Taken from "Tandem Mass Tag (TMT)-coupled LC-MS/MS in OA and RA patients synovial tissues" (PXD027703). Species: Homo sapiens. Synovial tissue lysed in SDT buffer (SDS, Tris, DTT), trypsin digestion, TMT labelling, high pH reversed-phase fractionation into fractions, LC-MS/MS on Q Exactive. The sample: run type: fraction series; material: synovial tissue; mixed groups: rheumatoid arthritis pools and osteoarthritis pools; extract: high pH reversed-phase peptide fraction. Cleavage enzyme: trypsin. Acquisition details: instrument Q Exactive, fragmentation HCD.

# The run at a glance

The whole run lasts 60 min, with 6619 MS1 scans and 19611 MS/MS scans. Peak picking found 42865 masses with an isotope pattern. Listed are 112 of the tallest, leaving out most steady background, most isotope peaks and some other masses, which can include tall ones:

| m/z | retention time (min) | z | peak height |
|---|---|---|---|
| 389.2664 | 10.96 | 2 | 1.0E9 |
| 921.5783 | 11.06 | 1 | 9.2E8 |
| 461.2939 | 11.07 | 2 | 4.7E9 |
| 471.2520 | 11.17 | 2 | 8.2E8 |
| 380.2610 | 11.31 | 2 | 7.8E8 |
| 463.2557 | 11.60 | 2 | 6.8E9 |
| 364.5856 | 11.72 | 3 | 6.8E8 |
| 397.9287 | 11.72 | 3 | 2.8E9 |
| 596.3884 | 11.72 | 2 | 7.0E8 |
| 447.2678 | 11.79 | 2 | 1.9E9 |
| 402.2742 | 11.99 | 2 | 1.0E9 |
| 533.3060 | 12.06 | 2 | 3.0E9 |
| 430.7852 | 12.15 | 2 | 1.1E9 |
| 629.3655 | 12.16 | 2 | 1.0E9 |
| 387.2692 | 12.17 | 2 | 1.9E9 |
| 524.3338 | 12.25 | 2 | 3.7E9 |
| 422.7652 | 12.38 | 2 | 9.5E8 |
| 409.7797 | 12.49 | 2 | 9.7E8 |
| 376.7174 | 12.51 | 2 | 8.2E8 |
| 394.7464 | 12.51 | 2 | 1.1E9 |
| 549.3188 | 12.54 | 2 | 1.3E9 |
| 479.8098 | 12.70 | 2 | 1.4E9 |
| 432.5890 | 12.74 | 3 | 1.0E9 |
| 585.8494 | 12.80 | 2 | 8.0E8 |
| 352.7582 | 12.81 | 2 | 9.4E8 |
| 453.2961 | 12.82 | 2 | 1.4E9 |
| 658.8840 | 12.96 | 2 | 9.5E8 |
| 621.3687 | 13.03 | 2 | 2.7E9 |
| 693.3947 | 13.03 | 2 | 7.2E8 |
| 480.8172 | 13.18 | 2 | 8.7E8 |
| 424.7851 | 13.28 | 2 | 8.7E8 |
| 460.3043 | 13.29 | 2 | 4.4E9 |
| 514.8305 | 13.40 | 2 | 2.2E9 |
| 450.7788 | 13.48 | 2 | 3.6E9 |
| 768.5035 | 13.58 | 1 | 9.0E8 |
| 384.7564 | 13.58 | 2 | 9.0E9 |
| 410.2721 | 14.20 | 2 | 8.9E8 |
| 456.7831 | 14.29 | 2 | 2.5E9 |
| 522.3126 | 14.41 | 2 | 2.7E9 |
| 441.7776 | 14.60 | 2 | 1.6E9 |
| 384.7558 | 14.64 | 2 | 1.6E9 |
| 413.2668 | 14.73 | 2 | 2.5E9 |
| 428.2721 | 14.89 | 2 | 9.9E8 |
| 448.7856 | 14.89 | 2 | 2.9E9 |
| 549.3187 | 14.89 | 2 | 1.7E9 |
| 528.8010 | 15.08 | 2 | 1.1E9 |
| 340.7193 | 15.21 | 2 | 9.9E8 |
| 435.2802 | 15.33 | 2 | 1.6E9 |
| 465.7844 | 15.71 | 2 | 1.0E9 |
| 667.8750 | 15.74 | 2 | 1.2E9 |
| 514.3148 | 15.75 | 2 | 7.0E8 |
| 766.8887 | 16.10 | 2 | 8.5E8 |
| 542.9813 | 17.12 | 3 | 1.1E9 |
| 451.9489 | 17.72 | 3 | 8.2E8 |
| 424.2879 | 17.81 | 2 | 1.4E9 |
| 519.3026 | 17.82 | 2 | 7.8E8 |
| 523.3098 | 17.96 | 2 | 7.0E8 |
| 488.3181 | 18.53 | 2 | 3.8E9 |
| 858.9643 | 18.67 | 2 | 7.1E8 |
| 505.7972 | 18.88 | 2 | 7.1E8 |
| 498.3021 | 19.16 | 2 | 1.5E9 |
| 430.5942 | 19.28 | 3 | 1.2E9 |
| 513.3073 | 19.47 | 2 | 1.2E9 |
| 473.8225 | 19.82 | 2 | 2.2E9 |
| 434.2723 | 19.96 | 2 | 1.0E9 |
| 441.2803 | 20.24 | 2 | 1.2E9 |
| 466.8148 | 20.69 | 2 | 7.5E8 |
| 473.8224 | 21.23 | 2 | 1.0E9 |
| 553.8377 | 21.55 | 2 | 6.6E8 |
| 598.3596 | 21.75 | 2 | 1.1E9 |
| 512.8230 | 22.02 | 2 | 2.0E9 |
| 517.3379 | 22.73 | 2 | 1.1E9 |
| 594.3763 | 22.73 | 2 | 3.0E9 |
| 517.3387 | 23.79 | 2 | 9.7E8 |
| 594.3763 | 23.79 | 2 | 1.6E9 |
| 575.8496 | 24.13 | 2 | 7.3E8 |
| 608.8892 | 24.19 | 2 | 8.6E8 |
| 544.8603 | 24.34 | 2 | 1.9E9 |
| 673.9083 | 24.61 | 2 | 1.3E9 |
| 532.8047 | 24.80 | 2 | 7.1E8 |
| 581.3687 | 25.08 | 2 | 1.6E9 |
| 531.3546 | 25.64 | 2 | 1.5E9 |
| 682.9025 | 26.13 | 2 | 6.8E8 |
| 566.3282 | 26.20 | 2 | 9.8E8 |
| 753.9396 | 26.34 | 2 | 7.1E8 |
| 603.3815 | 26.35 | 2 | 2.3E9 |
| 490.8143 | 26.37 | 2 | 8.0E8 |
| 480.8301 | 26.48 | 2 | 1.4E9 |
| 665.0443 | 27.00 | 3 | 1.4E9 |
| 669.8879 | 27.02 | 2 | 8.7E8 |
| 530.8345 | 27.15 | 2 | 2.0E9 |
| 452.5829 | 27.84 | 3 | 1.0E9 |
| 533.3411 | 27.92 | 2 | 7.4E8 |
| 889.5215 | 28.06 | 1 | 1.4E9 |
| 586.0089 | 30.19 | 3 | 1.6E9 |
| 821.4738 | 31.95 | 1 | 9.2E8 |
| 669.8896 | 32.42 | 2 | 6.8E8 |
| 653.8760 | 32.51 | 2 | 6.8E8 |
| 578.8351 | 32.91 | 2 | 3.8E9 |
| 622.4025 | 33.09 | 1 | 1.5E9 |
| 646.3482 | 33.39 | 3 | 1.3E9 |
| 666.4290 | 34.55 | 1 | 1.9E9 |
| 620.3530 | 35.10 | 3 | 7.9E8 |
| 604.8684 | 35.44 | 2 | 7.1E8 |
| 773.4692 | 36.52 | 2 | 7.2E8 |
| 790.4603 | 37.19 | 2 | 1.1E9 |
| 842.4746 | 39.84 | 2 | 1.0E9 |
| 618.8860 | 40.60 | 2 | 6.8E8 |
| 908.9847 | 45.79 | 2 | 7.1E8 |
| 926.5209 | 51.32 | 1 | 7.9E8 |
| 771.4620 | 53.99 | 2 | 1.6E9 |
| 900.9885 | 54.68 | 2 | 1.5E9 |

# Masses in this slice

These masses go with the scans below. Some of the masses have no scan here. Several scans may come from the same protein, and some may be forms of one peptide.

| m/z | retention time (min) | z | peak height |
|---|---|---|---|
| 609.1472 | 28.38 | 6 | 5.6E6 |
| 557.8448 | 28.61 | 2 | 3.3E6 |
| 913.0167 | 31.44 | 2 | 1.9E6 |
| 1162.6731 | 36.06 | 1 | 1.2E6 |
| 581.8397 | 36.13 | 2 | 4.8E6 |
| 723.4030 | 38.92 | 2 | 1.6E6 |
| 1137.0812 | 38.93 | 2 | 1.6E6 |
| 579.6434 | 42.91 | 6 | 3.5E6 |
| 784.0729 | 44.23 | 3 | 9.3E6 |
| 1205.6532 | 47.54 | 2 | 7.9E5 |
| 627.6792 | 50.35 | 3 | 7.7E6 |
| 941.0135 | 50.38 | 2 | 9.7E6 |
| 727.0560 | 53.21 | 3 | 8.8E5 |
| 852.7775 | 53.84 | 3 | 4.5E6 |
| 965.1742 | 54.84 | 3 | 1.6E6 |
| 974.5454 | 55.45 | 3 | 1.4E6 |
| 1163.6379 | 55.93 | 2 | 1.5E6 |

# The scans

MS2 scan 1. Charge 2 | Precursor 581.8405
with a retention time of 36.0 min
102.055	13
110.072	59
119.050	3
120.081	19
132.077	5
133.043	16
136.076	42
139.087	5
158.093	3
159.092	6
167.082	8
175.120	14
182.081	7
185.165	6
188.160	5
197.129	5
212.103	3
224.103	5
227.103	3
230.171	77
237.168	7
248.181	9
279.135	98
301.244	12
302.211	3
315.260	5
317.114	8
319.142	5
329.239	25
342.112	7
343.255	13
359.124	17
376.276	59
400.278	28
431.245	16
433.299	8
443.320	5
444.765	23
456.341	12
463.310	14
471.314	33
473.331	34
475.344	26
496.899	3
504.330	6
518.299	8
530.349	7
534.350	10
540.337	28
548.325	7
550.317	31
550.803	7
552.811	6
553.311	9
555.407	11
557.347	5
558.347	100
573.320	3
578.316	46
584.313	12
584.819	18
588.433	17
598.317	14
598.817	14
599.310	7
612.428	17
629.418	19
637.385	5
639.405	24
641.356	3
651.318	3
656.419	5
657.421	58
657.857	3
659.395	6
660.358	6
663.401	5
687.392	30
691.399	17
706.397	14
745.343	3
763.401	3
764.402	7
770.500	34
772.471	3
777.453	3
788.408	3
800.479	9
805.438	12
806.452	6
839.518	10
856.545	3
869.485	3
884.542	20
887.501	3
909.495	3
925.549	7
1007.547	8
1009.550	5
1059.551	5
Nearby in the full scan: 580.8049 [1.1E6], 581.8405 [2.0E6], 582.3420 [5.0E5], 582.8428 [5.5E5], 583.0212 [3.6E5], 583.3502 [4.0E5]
Peptide candidates:
- [TMT6plex]-VAASVLNPY - 99%
Peak assignments: y1 +Y = 182.081, y2 +P = 279.135, y7 = 763.401, b1 +[TMT6plex]-V = 329.239, b2 +A = 400.278, b3 +A = 471.314, b4 +S = 558.347, b5 +V = 657.421, b6 +L = 770.500, b7 +N = 884.542, b4-18 = 540.337, b5-18 = 639.405, a1 = 301.244, a3 = 443.320, a4 = 530.349, a5 = 629.418, a7 = 856.545, precursor-17^2+ = 573.320, Imm-Y = 136.076, cleaved tag = 230.171

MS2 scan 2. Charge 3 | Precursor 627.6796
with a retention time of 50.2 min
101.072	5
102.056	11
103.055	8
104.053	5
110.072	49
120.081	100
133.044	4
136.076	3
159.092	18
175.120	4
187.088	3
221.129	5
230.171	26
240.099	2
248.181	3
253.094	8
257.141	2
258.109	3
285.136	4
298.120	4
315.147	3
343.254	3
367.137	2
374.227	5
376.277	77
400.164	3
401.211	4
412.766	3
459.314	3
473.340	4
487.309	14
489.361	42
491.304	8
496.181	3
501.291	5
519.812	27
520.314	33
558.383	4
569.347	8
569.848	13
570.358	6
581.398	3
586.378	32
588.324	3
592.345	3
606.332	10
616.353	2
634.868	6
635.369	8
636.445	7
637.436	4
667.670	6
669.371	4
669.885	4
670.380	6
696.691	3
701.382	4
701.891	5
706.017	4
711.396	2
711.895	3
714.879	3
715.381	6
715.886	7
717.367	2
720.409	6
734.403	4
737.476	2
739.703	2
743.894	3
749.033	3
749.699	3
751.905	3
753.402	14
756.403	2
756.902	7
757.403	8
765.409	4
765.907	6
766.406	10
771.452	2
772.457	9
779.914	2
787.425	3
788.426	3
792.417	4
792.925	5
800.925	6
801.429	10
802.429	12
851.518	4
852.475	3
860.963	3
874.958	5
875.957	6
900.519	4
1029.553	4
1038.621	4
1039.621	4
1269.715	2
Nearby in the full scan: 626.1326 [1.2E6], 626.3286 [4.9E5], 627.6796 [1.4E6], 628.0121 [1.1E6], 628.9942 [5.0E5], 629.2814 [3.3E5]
Peptide candidates:
- [TMT6plex]-GSIVWQEVFDDK[TMT6plex] - 99%
Peak assignments: y1 +K[TMT6plex] = 376.277, y2 +D = 491.304, y3 +D = 606.332, y4 +F = 753.402, y5 +V = 852.475, b2 +[TMT6plex]-GS = 374.227, b3 +I = 487.309, b4 +V = 586.378, b5 +W = 772.457, b6 +Q = 900.519, b7 +E = 1029.553, y3-18 = 588.324, a3 = 459.314, a4 = 558.383, Imm-Q = 101.072, Imm-E = 102.056, Imm-F = 120.081, Imm-W = 159.092, cleaved tag = 230.171

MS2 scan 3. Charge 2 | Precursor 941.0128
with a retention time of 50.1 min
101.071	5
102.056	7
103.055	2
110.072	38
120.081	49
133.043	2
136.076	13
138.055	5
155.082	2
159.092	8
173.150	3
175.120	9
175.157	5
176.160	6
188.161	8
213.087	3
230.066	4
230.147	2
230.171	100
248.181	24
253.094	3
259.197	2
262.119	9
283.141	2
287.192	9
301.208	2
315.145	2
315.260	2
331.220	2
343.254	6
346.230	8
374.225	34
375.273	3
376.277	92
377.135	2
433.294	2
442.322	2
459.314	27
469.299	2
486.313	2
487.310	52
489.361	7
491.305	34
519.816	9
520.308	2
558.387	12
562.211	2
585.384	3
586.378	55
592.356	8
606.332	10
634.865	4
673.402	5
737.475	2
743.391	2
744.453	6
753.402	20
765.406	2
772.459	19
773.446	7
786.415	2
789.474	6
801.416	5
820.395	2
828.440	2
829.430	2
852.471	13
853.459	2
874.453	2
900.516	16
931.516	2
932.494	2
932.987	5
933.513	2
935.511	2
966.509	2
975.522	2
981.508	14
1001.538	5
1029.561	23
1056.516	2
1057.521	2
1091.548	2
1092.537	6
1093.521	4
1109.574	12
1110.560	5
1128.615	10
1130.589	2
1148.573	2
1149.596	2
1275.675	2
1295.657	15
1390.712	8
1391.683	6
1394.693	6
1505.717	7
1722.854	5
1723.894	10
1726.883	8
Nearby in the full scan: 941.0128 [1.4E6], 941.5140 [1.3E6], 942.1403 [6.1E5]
The same neutral mass as scan 2, at another charge and at about the same time. Recurring here: scan 2's b5, b6, b7, y1, y2, y3, y4 and y5.
Peptide candidates:
- [TMT6plex]-GSIVWQEVFDDK[TMT6plex] - 99%
Peak assignments: y1 +K[TMT6plex] = 376.277, y2 +D = 491.305, y3 +D = 606.332, y4 +F = 753.402, y5 +V = 852.471, y6 +E = 981.508, y7 +Q = 1109.574, y8 +W = 1295.657, b1 +[TMT6plex]-G = 287.192, b2 +S = 374.225, b3 +I = 487.310, b4 +V = 586.378, b5 +W = 772.459, b6 +Q = 900.516, b7 +E = 1029.561, b8 +V = 1128.615, b10 +FD = 1390.712, y7-18 = 1091.548, y7-17 = 1092.537, b3-18 = 469.299, a1 = 259.197, a2 = 346.230, a3 = 459.314, a4 = 558.387, precursor-17^2+ = 932.494, internal-WQ = 315.145, Imm-Q = 101.071, Imm-E = 102.056, Imm-F = 120.081, Imm-W = 159.092, cleaved tag = 230.171

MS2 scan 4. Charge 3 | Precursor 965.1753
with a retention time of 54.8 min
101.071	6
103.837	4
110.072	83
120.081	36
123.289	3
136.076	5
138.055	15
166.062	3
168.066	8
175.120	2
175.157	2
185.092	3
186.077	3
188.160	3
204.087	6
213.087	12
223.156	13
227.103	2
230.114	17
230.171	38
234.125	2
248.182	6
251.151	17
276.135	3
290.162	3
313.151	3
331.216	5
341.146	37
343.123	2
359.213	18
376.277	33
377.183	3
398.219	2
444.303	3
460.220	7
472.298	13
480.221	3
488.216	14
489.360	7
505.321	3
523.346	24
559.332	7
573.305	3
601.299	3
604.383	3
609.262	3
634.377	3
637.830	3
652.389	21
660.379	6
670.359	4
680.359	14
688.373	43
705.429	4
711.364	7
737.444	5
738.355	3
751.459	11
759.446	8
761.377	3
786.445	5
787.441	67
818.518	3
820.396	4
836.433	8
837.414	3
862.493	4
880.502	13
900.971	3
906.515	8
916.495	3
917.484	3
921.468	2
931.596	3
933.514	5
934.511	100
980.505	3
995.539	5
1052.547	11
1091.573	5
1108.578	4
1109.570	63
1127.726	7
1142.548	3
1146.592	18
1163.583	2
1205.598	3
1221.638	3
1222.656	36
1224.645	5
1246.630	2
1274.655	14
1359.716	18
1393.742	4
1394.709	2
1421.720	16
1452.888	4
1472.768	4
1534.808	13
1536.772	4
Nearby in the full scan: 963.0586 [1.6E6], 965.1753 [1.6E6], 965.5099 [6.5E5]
Peptide candidates:
- [TMT6plex]-EISEVFPDQFIHLGGDEVEFK[TMT6plex] - 99%
Peak assignments: y1 +K[TMT6plex] = 376.277, y2 +F = 523.346, y3 +E = 652.389, y4 +V = 751.459, y5 +E = 880.502, y6 +D = 995.539, y7 +G = 1052.547, y8 +G = 1109.570, y9 +L = 1222.656, y10 +H = 1359.716, y10^2+ = 680.359, y15^2+ = 980.505, b1 +[TMT6plex]-E = 359.213, b2 +I = 472.298, b3 +S = 559.332, b4 +E = 688.373, b5 +V = 787.441, b6 +F = 934.511, b8 +PD = 1146.592, b9 +Q = 1274.655, b10 +F = 1421.720, b11 +I = 1534.808, b12^2+ +H = 836.433, y3-18 = 634.377, y5-18 = 862.493, b4-18 = 670.359, b6-18 = 916.495, a1 = 331.216, a2 = 444.303, a4 = 660.379, a5 = 759.446, a6 = 906.515, internal-PD-28 = 185.092, internal-PD = 213.087, internal-IH-28 = 223.156, internal-IH = 251.151, internal-QF = 276.135, internal-PDQ = 341.146, internal-FIH = 398.219, internal-FPDQ = 488.216, internal-PDQFI = 601.299, internal-PDQFIH = 738.355, Imm-Q = 101.071, Imm-H = 110.072, Imm-F = 120.081, cleaved tag = 230.171

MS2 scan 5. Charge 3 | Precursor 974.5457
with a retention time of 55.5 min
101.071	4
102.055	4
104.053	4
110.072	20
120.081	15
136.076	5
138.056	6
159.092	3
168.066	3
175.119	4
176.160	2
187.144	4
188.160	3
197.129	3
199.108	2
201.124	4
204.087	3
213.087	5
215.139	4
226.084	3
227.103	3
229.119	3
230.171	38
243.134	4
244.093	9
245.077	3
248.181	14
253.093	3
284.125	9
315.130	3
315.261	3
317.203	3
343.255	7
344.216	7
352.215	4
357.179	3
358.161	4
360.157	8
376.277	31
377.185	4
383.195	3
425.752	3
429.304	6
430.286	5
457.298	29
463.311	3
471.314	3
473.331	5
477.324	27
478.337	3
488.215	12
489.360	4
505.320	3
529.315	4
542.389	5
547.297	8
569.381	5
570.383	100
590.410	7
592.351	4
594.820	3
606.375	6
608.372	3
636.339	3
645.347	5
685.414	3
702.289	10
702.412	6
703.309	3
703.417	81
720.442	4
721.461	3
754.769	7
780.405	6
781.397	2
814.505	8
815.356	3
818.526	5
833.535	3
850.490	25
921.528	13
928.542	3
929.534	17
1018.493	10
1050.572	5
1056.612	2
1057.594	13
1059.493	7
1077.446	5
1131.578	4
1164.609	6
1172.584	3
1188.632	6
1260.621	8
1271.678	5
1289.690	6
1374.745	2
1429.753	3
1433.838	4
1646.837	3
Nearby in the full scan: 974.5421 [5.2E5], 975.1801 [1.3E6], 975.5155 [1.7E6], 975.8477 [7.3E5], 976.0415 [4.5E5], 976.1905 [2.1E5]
Peptide candidates:
- [TMT6plex]-GIETGSEDLEILPN[Deamidated]GLAFISSGLK[TMT6plex] as its M+2 isotope - 40%
- something else - 60%
Peak assignments: y1 +K[TMT6plex] = 376.277, y2 +L = 489.360, y5 +SSG = 720.442, y6 +I = 833.535, y12 = 1433.838, b3 +[TMT6plex]-GIE = 529.315, b8 = 1018.493, b9 +L = 1131.578, b10 +E = 1260.621, y5-17 = 703.417, y5-17^2+ = 352.215, internal-N[Deamidated]GLA = 357.179, internal-EDL = 358.161, internal-LPN[Deamidated]G = 383.195, Imm-E = 102.055, Imm-F = 120.081, cleaved tag = 230.171

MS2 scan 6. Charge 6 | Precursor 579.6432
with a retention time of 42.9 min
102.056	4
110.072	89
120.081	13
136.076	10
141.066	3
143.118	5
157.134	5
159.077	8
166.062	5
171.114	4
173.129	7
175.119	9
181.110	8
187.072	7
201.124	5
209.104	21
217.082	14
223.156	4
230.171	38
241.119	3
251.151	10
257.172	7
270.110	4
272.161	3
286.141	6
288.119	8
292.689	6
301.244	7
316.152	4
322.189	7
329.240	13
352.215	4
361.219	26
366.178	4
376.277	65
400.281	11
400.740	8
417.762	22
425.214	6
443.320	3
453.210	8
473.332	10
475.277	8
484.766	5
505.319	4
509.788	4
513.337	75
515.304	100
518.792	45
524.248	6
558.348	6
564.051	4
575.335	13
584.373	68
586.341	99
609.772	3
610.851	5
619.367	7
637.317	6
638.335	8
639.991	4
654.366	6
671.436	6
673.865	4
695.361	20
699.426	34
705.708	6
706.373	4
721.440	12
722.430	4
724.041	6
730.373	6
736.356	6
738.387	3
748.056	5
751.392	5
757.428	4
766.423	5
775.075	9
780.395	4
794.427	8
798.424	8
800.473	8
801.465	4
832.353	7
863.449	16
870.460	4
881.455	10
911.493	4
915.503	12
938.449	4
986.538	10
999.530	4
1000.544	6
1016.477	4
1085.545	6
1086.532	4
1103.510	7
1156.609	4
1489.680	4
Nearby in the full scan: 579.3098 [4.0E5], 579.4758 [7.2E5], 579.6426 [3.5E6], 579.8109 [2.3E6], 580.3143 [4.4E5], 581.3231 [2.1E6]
Peptide candidates: none found

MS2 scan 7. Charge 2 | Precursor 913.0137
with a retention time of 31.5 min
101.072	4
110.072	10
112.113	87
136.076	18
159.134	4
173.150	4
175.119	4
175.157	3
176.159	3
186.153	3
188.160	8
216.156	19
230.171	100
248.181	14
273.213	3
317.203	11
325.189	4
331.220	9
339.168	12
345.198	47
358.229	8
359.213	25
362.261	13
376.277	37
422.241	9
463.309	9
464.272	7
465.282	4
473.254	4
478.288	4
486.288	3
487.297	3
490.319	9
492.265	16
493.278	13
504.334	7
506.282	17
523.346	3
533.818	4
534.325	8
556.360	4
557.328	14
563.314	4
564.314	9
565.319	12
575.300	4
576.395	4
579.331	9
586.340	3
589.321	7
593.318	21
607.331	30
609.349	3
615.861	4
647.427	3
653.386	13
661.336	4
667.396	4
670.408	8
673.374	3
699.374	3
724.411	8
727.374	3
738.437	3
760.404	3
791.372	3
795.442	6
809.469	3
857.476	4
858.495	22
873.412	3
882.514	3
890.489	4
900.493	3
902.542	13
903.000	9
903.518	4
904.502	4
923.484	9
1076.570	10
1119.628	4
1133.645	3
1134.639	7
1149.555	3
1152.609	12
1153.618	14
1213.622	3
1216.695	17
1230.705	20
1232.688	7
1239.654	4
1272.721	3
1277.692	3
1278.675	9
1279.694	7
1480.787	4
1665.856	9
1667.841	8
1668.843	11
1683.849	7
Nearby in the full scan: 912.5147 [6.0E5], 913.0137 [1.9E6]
Peptide candidates:
- [TMT6plex]-N[Deamidated]QLSSYPSAALSK[TMT6plex] - 99%
Peak assignments: y1 +K[TMT6plex] = 376.277, y2 +S = 463.309, y3 +L = 576.395, y4 +A = 647.427, y7 +PSA = 902.542, b1 +[TMT6plex]-N[Deamidated] = 345.198, b2 +Q = 473.254, b3 +L = 586.340, b4 +S = 673.374, b5 +S = 760.404, b6 +Y = 923.484, y9-18 = 1134.639, a1 = 317.203, precursor-17^2+ = 904.502, Imm-Q = 101.072, Imm-Y = 136.076, cleaved tag = 230.171

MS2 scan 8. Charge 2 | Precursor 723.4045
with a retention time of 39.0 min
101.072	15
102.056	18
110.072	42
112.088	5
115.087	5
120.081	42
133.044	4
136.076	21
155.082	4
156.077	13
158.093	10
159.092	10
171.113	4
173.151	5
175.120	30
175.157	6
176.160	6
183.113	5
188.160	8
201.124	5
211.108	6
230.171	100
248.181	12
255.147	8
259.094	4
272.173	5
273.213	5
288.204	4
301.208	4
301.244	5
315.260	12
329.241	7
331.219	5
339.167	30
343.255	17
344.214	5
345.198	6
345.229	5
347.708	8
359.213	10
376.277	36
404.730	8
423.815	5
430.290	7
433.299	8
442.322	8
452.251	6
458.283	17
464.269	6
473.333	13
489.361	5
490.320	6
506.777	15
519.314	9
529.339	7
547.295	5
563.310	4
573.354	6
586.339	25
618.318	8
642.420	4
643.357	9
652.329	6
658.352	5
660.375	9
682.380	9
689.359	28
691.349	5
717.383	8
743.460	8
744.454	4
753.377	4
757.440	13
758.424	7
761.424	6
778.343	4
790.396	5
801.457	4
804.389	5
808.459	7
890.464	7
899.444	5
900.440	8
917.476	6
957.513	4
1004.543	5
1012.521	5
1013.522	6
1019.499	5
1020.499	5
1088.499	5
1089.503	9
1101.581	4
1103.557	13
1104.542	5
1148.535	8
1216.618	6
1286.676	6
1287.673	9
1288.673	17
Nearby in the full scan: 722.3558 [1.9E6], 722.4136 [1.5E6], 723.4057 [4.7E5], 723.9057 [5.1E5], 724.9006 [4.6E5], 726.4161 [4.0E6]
Peptide candidates:
- [TMT6plex]-IWIDGTGEGLR - 99%
Peak assignments: y1 +R = 175.120, y2 +L = 288.204, y3 +G = 345.229, y7 = 689.359, y8 +D = 804.389, y9 +I = 917.476, y10 +W = 1103.557, b1 +[TMT6plex]-I = 343.255, b2 +W = 529.339, b3 +I = 642.420, b4 +D = 757.440, b8 = 1101.581, y1-17 = 158.093, y9-17 = 900.440, a1 = 315.260, Imm-E = 102.056, Imm-R-17 = 112.088, Imm-W = 159.092, cleaved tag = 230.171

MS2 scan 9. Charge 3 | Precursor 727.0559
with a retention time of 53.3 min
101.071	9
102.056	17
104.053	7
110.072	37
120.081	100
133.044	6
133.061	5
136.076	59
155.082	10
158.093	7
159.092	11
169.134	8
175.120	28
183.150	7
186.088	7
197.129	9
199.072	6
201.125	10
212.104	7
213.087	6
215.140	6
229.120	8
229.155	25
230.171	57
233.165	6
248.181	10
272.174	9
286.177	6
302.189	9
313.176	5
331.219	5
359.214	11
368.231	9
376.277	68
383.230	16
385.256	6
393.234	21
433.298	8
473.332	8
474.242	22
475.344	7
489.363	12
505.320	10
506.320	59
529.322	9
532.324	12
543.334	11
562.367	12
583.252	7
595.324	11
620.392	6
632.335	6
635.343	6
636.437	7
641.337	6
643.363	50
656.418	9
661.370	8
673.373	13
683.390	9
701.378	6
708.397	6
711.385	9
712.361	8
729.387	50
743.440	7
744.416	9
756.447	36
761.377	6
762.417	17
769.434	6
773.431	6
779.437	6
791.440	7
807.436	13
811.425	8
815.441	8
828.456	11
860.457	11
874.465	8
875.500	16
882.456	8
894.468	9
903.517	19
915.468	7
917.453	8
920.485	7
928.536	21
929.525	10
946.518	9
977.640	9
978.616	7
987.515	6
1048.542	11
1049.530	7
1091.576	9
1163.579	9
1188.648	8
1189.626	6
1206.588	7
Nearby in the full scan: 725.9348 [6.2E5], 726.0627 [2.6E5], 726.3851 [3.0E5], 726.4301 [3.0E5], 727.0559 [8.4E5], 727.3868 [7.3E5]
Peptide candidates:
- [TMT6plex]-EGINIFLDGYVPTENLR - 90%
Peak assignments: y1 +R = 175.120, y5 = 632.335, y6 +P = 729.387, y7 +V = 828.456, y9 +GY = 1048.542, y10 +D = 1163.579, y12^2+ +FL = 712.361, y15^2+ +INI = 882.456, b1 +[TMT6plex]-E = 359.214, b3 +GI = 529.322, b4 +N = 643.363, b5 +I = 756.447, b6 +F = 903.517, b9 +LDG = 1188.648, y1-17 = 158.093, y6-18 = 711.385, y7-17 = 811.425, a1 = 331.219, Imm-E = 102.056, Imm-F = 120.081, Imm-Y = 136.076, cleaved tag = 230.171

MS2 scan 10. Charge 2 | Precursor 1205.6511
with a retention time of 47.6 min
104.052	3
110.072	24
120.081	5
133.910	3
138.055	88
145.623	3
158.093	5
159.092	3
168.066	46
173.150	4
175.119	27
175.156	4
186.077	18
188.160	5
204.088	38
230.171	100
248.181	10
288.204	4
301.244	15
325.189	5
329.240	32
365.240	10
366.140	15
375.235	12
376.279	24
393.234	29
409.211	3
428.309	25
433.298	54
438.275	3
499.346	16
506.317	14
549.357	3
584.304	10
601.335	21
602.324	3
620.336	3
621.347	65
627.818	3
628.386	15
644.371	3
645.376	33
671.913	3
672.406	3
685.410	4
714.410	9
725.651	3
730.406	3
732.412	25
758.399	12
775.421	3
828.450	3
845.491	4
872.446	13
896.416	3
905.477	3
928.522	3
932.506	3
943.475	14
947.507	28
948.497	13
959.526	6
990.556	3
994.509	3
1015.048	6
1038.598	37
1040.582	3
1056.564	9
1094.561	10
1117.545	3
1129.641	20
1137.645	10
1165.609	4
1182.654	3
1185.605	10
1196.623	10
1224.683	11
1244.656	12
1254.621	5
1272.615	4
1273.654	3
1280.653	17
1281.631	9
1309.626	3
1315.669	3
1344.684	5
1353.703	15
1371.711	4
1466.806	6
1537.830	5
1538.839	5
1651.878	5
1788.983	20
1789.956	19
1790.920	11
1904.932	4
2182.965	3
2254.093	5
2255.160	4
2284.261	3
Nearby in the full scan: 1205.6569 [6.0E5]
Peptide candidates:
- [TMT6plex]-VVAEGFDFAN[Deamidated]GINISPDGK[TMT6plex] as its M+1 isotope - 90%
Peak assignments: y1 +K[TMT6plex] = 376.279, y2 +G = 433.298, y4 +PD = 645.376, y5 +S = 732.412, y6 +I = 845.491, y7 +N = 959.526, y9 +GI = 1129.641, y10 +N[Deamidated] = 1244.656, b1 +[TMT6plex]-V = 329.240, b2 +V = 428.309, b3 +A = 499.346, b4 +E = 628.386, b5 +G = 685.410, b7 +FD = 947.507, b8 +F = 1094.561, b9 +A = 1165.609, b10 +N[Deamidated] = 1280.653, y5-18 = 714.410, a1 = 301.244, precursor-17^2+ = 1196.623, Imm-F = 120.081, cleaved tag = 230.171

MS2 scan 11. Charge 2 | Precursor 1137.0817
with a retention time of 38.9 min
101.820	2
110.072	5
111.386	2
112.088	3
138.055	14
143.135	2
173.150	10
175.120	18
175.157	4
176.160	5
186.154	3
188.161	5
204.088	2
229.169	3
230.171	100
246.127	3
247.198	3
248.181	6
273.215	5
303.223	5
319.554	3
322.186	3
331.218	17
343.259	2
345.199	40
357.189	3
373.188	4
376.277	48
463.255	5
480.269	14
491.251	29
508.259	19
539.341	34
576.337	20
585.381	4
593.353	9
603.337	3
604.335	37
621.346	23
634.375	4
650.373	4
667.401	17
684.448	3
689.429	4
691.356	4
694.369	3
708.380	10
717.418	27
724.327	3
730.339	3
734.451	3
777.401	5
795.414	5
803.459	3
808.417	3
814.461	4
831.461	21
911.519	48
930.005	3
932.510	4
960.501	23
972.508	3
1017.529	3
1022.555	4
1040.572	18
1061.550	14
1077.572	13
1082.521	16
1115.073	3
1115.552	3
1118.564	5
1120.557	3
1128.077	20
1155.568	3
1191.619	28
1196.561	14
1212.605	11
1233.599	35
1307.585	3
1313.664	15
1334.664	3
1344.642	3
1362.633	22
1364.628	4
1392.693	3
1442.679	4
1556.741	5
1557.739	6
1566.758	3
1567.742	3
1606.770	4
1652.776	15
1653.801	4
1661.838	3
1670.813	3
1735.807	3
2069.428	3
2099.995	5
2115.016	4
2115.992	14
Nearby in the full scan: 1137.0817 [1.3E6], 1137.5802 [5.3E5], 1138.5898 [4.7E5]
Peptide candidates:
- [TMT6plex]-TC[Carbamidomethyl]LLNETGDEPFQYK[TMT6plex] - 99%
Peak assignments: y1 +K[TMT6plex] = 376.277, y2 +Y = 539.341, y3 +Q = 667.401, y4 +F = 814.461, y5 +P = 911.519, y6 +E = 1040.572, y7 +D = 1155.568, y8 +G = 1212.605, y9 +T = 1313.664, y10 +E = 1442.679, y11 +N = 1556.741, b1 +[TMT6plex]-T = 331.218, b2 +C[Carbamidomethyl] = 491.251, b3 +L = 604.335, b4 +L = 717.418, b5 +N = 831.461, b6 +E = 960.501, b7 +T = 1061.550, b8 +G = 1118.564, b9 +D = 1233.599, b10 +E = 1362.633, b12 +PF = 1606.770, y3-17 = 650.373, y6-18 = 1022.555, y12-17 = 1652.776, b10-18 = 1344.642, a1 = 303.223, a2 = 463.255, a3 = 576.337, a6 = 932.510, precursor-18^2+ = 1128.077, internal-PFQ = 373.188, cleaved tag = 230.171, y11 13C = 1557.739

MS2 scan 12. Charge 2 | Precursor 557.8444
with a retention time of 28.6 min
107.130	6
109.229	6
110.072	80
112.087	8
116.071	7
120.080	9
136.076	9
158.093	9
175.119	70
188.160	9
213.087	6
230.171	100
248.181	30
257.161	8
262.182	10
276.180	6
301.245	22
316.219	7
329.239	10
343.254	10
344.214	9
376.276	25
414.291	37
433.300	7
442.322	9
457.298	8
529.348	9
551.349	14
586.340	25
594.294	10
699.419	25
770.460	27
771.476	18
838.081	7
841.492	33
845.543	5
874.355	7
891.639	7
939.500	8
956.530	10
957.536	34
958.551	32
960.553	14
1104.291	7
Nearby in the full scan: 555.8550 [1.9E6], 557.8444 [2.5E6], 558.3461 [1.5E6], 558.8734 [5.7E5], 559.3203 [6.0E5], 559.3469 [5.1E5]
Peptide candidates:
- [TMT6plex]-NLELAAVR - 99%
Peak assignments: y1 +R = 175.119, y5 = 529.348, y7 +LE = 771.476, b1 +[TMT6plex]-N = 344.214, b2 +L = 457.298, b3 +E = 586.340, b4 +L = 699.419, b5 +A = 770.460, b6 +A = 841.492, y1-17 = 158.093, y2-17 = 257.161, a1 = 316.219, Imm-R-17 = 112.087, cleaved tag = 230.171

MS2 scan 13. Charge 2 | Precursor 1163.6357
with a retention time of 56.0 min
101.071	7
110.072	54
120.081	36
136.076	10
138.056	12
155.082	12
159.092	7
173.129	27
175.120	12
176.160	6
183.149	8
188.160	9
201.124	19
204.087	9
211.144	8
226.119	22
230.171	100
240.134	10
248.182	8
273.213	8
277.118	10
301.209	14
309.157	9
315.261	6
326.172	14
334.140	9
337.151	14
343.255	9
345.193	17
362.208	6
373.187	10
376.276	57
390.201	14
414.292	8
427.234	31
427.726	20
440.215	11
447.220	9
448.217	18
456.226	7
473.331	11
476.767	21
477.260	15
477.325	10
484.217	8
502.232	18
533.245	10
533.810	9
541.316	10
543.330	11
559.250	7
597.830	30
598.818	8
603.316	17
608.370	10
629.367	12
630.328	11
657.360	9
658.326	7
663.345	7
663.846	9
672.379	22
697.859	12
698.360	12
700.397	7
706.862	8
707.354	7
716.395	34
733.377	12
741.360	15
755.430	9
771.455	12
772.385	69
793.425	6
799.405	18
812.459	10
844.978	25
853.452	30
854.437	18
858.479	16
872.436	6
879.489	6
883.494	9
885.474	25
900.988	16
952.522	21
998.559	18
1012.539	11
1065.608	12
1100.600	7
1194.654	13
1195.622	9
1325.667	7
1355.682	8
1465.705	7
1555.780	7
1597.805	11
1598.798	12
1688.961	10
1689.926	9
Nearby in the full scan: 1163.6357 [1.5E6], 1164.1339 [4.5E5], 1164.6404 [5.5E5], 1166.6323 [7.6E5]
Peptide candidates:
- [TMT6plex]-ALEEVSIETIEAGFMTK[TMT6plex] - 99%
Peak assignments: y1 +K[TMT6plex] = 376.276, y2 +T = 477.325, y3 +M = 608.370, y4 +F = 755.430, y5 +G = 812.459, y6 +A = 883.494, y7 +E = 1012.539, b1 +[TMT6plex]-A = 301.209, b2 +L = 414.292, b3 +E = 543.330, b4 +E = 672.379, b5 +V = 771.455, b6 +S = 858.479, b8 +IE = 1100.600, a1 = 273.213, Imm-F = 120.081, cleaved tag = 230.171

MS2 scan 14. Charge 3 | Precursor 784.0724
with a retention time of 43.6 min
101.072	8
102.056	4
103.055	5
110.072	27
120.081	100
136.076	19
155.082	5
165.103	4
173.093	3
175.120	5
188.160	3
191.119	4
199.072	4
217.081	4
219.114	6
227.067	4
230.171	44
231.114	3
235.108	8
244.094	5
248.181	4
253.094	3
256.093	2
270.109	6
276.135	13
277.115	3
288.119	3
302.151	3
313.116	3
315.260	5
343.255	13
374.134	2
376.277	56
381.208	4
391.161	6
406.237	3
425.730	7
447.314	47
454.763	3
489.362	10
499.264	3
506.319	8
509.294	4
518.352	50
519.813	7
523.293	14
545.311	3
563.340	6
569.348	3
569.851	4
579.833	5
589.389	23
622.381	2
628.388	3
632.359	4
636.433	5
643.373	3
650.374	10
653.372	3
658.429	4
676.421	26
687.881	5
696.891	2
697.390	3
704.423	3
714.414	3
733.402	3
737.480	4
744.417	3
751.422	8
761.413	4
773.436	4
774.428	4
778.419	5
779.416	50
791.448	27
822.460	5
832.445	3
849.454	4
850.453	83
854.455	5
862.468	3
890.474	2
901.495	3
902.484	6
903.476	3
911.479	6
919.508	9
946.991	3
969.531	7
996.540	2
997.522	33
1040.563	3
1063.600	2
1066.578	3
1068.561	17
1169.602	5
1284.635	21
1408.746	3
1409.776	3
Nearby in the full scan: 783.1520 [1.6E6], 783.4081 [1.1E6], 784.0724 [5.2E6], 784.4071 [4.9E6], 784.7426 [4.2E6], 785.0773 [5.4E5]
Peptide candidates:
- [TMT6plex]-LYGSEAFATDFQDSAAAK[TMT6plex] - 99%
Peak assignments: y1 +K[TMT6plex] = 376.277, y2 +A = 447.314, y3 +A = 518.352, y4 +A = 589.389, y5 +S = 676.421, y6 +D = 791.448, y7 +Q = 919.508, y8 +F = 1066.578, b1 +[TMT6plex]-L = 343.255, b2 +Y = 506.319, b3 +G = 563.340, b4 +S = 650.374, b5 +E = 779.416, b6 +A = 850.453, b7 +F = 997.522, b8 +A = 1068.561, b9 +T = 1169.602, b10 +D = 1284.635, y6-18 = 773.436, y6-17 = 774.428, y7-18 = 901.495, y7-17 = 902.484, b4-18 = 632.359, b5-18 = 761.413, b6-18 = 832.445, a1 = 315.260, a4 = 622.381, a5 = 751.422, a6 = 822.460, a7 = 969.531, a8 = 1040.563, internal-AT-18 = 155.082, internal-AT = 173.093, internal-AF-28 = 191.119, internal-SE-18 = 199.072, internal-SE = 217.081, internal-AF = 219.114, internal-QD = 244.094, internal-SEA-18 = 270.109, internal-FQ = 276.135, internal-SEA = 288.119, internal-DFQ = 391.161, Imm-Q = 101.072, Imm-E = 102.056, Imm-F = 120.081, Imm-Y = 136.076, cleaved tag = 230.171

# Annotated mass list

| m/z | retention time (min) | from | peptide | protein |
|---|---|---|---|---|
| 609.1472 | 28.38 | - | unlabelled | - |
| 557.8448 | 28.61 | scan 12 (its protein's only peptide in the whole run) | [TMT6plex]-NLELAAVR | MECR (rests on one peptide) |
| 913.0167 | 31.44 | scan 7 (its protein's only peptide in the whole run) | [TMT6plex]-N[Deamidated]QLSSYPSAALSK[TMT6plex] | CHAD (rests on one peptide) |
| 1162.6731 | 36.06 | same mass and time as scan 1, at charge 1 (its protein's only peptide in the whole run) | [TMT6plex]-VAASVLNPY | ATP5PO (rests on one peptide) |
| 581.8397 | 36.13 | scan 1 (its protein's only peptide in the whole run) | [TMT6plex]-VAASVLNPY | ATP5PO (rests on one peptide) |
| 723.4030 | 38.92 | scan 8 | [TMT6plex]-IWIDGTGEGLR | GLUL |
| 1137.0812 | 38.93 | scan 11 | [TMT6plex]-TC[Carbamidomethyl]LLNETGDEPFQYK[TMT6plex] | GLUL |
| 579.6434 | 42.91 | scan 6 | unlabelled | - |
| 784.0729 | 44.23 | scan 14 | [TMT6plex]-LYGSEAFATDFQDSAAAK[TMT6plex] | SERPINA3 |
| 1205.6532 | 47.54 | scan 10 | [TMT6plex]-VVAEGFDFAN[Deamidated]GINISPDGK[TMT6plex] as its M+1 isotope | PON1 |
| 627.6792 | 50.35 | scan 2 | [TMT6plex]-GSIVWQEVFDDK[TMT6plex] | HEXB |
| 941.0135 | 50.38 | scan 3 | [TMT6plex]-GSIVWQEVFDDK[TMT6plex] | HEXB |
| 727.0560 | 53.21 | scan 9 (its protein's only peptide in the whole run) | [TMT6plex]-EGINIFLDGYVPTENLR | ABCE1 (rests on one peptide) |
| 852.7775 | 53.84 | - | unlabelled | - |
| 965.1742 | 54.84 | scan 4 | [TMT6plex]-EISEVFPDQFIHLGGDEVEFK[TMT6plex] | HEXB |
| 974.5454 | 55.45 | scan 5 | [TMT6plex]-GIETGSEDLEILPN[Deamidated]GLAFISSGLK[TMT6plex] as its M+2 isotope (only a guess) | PON1, if the peptide is right |
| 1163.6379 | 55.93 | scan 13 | [TMT6plex]-ALEEVSIETIEAGFMTK[TMT6plex] | IDH1 |

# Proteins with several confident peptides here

- Scans 2, 3 and 4: 2 peptides of Beta-hexosaminidase subunit beta (HEXB, P07686). These scans cover residues 339-359 and 401-412 of its 556 residues.
- Scans 8 and 11: 2 peptides of Glutamine synthetase (GLUL, P15104). These scans cover residues 31-41 and 358-372 of its 373 residues.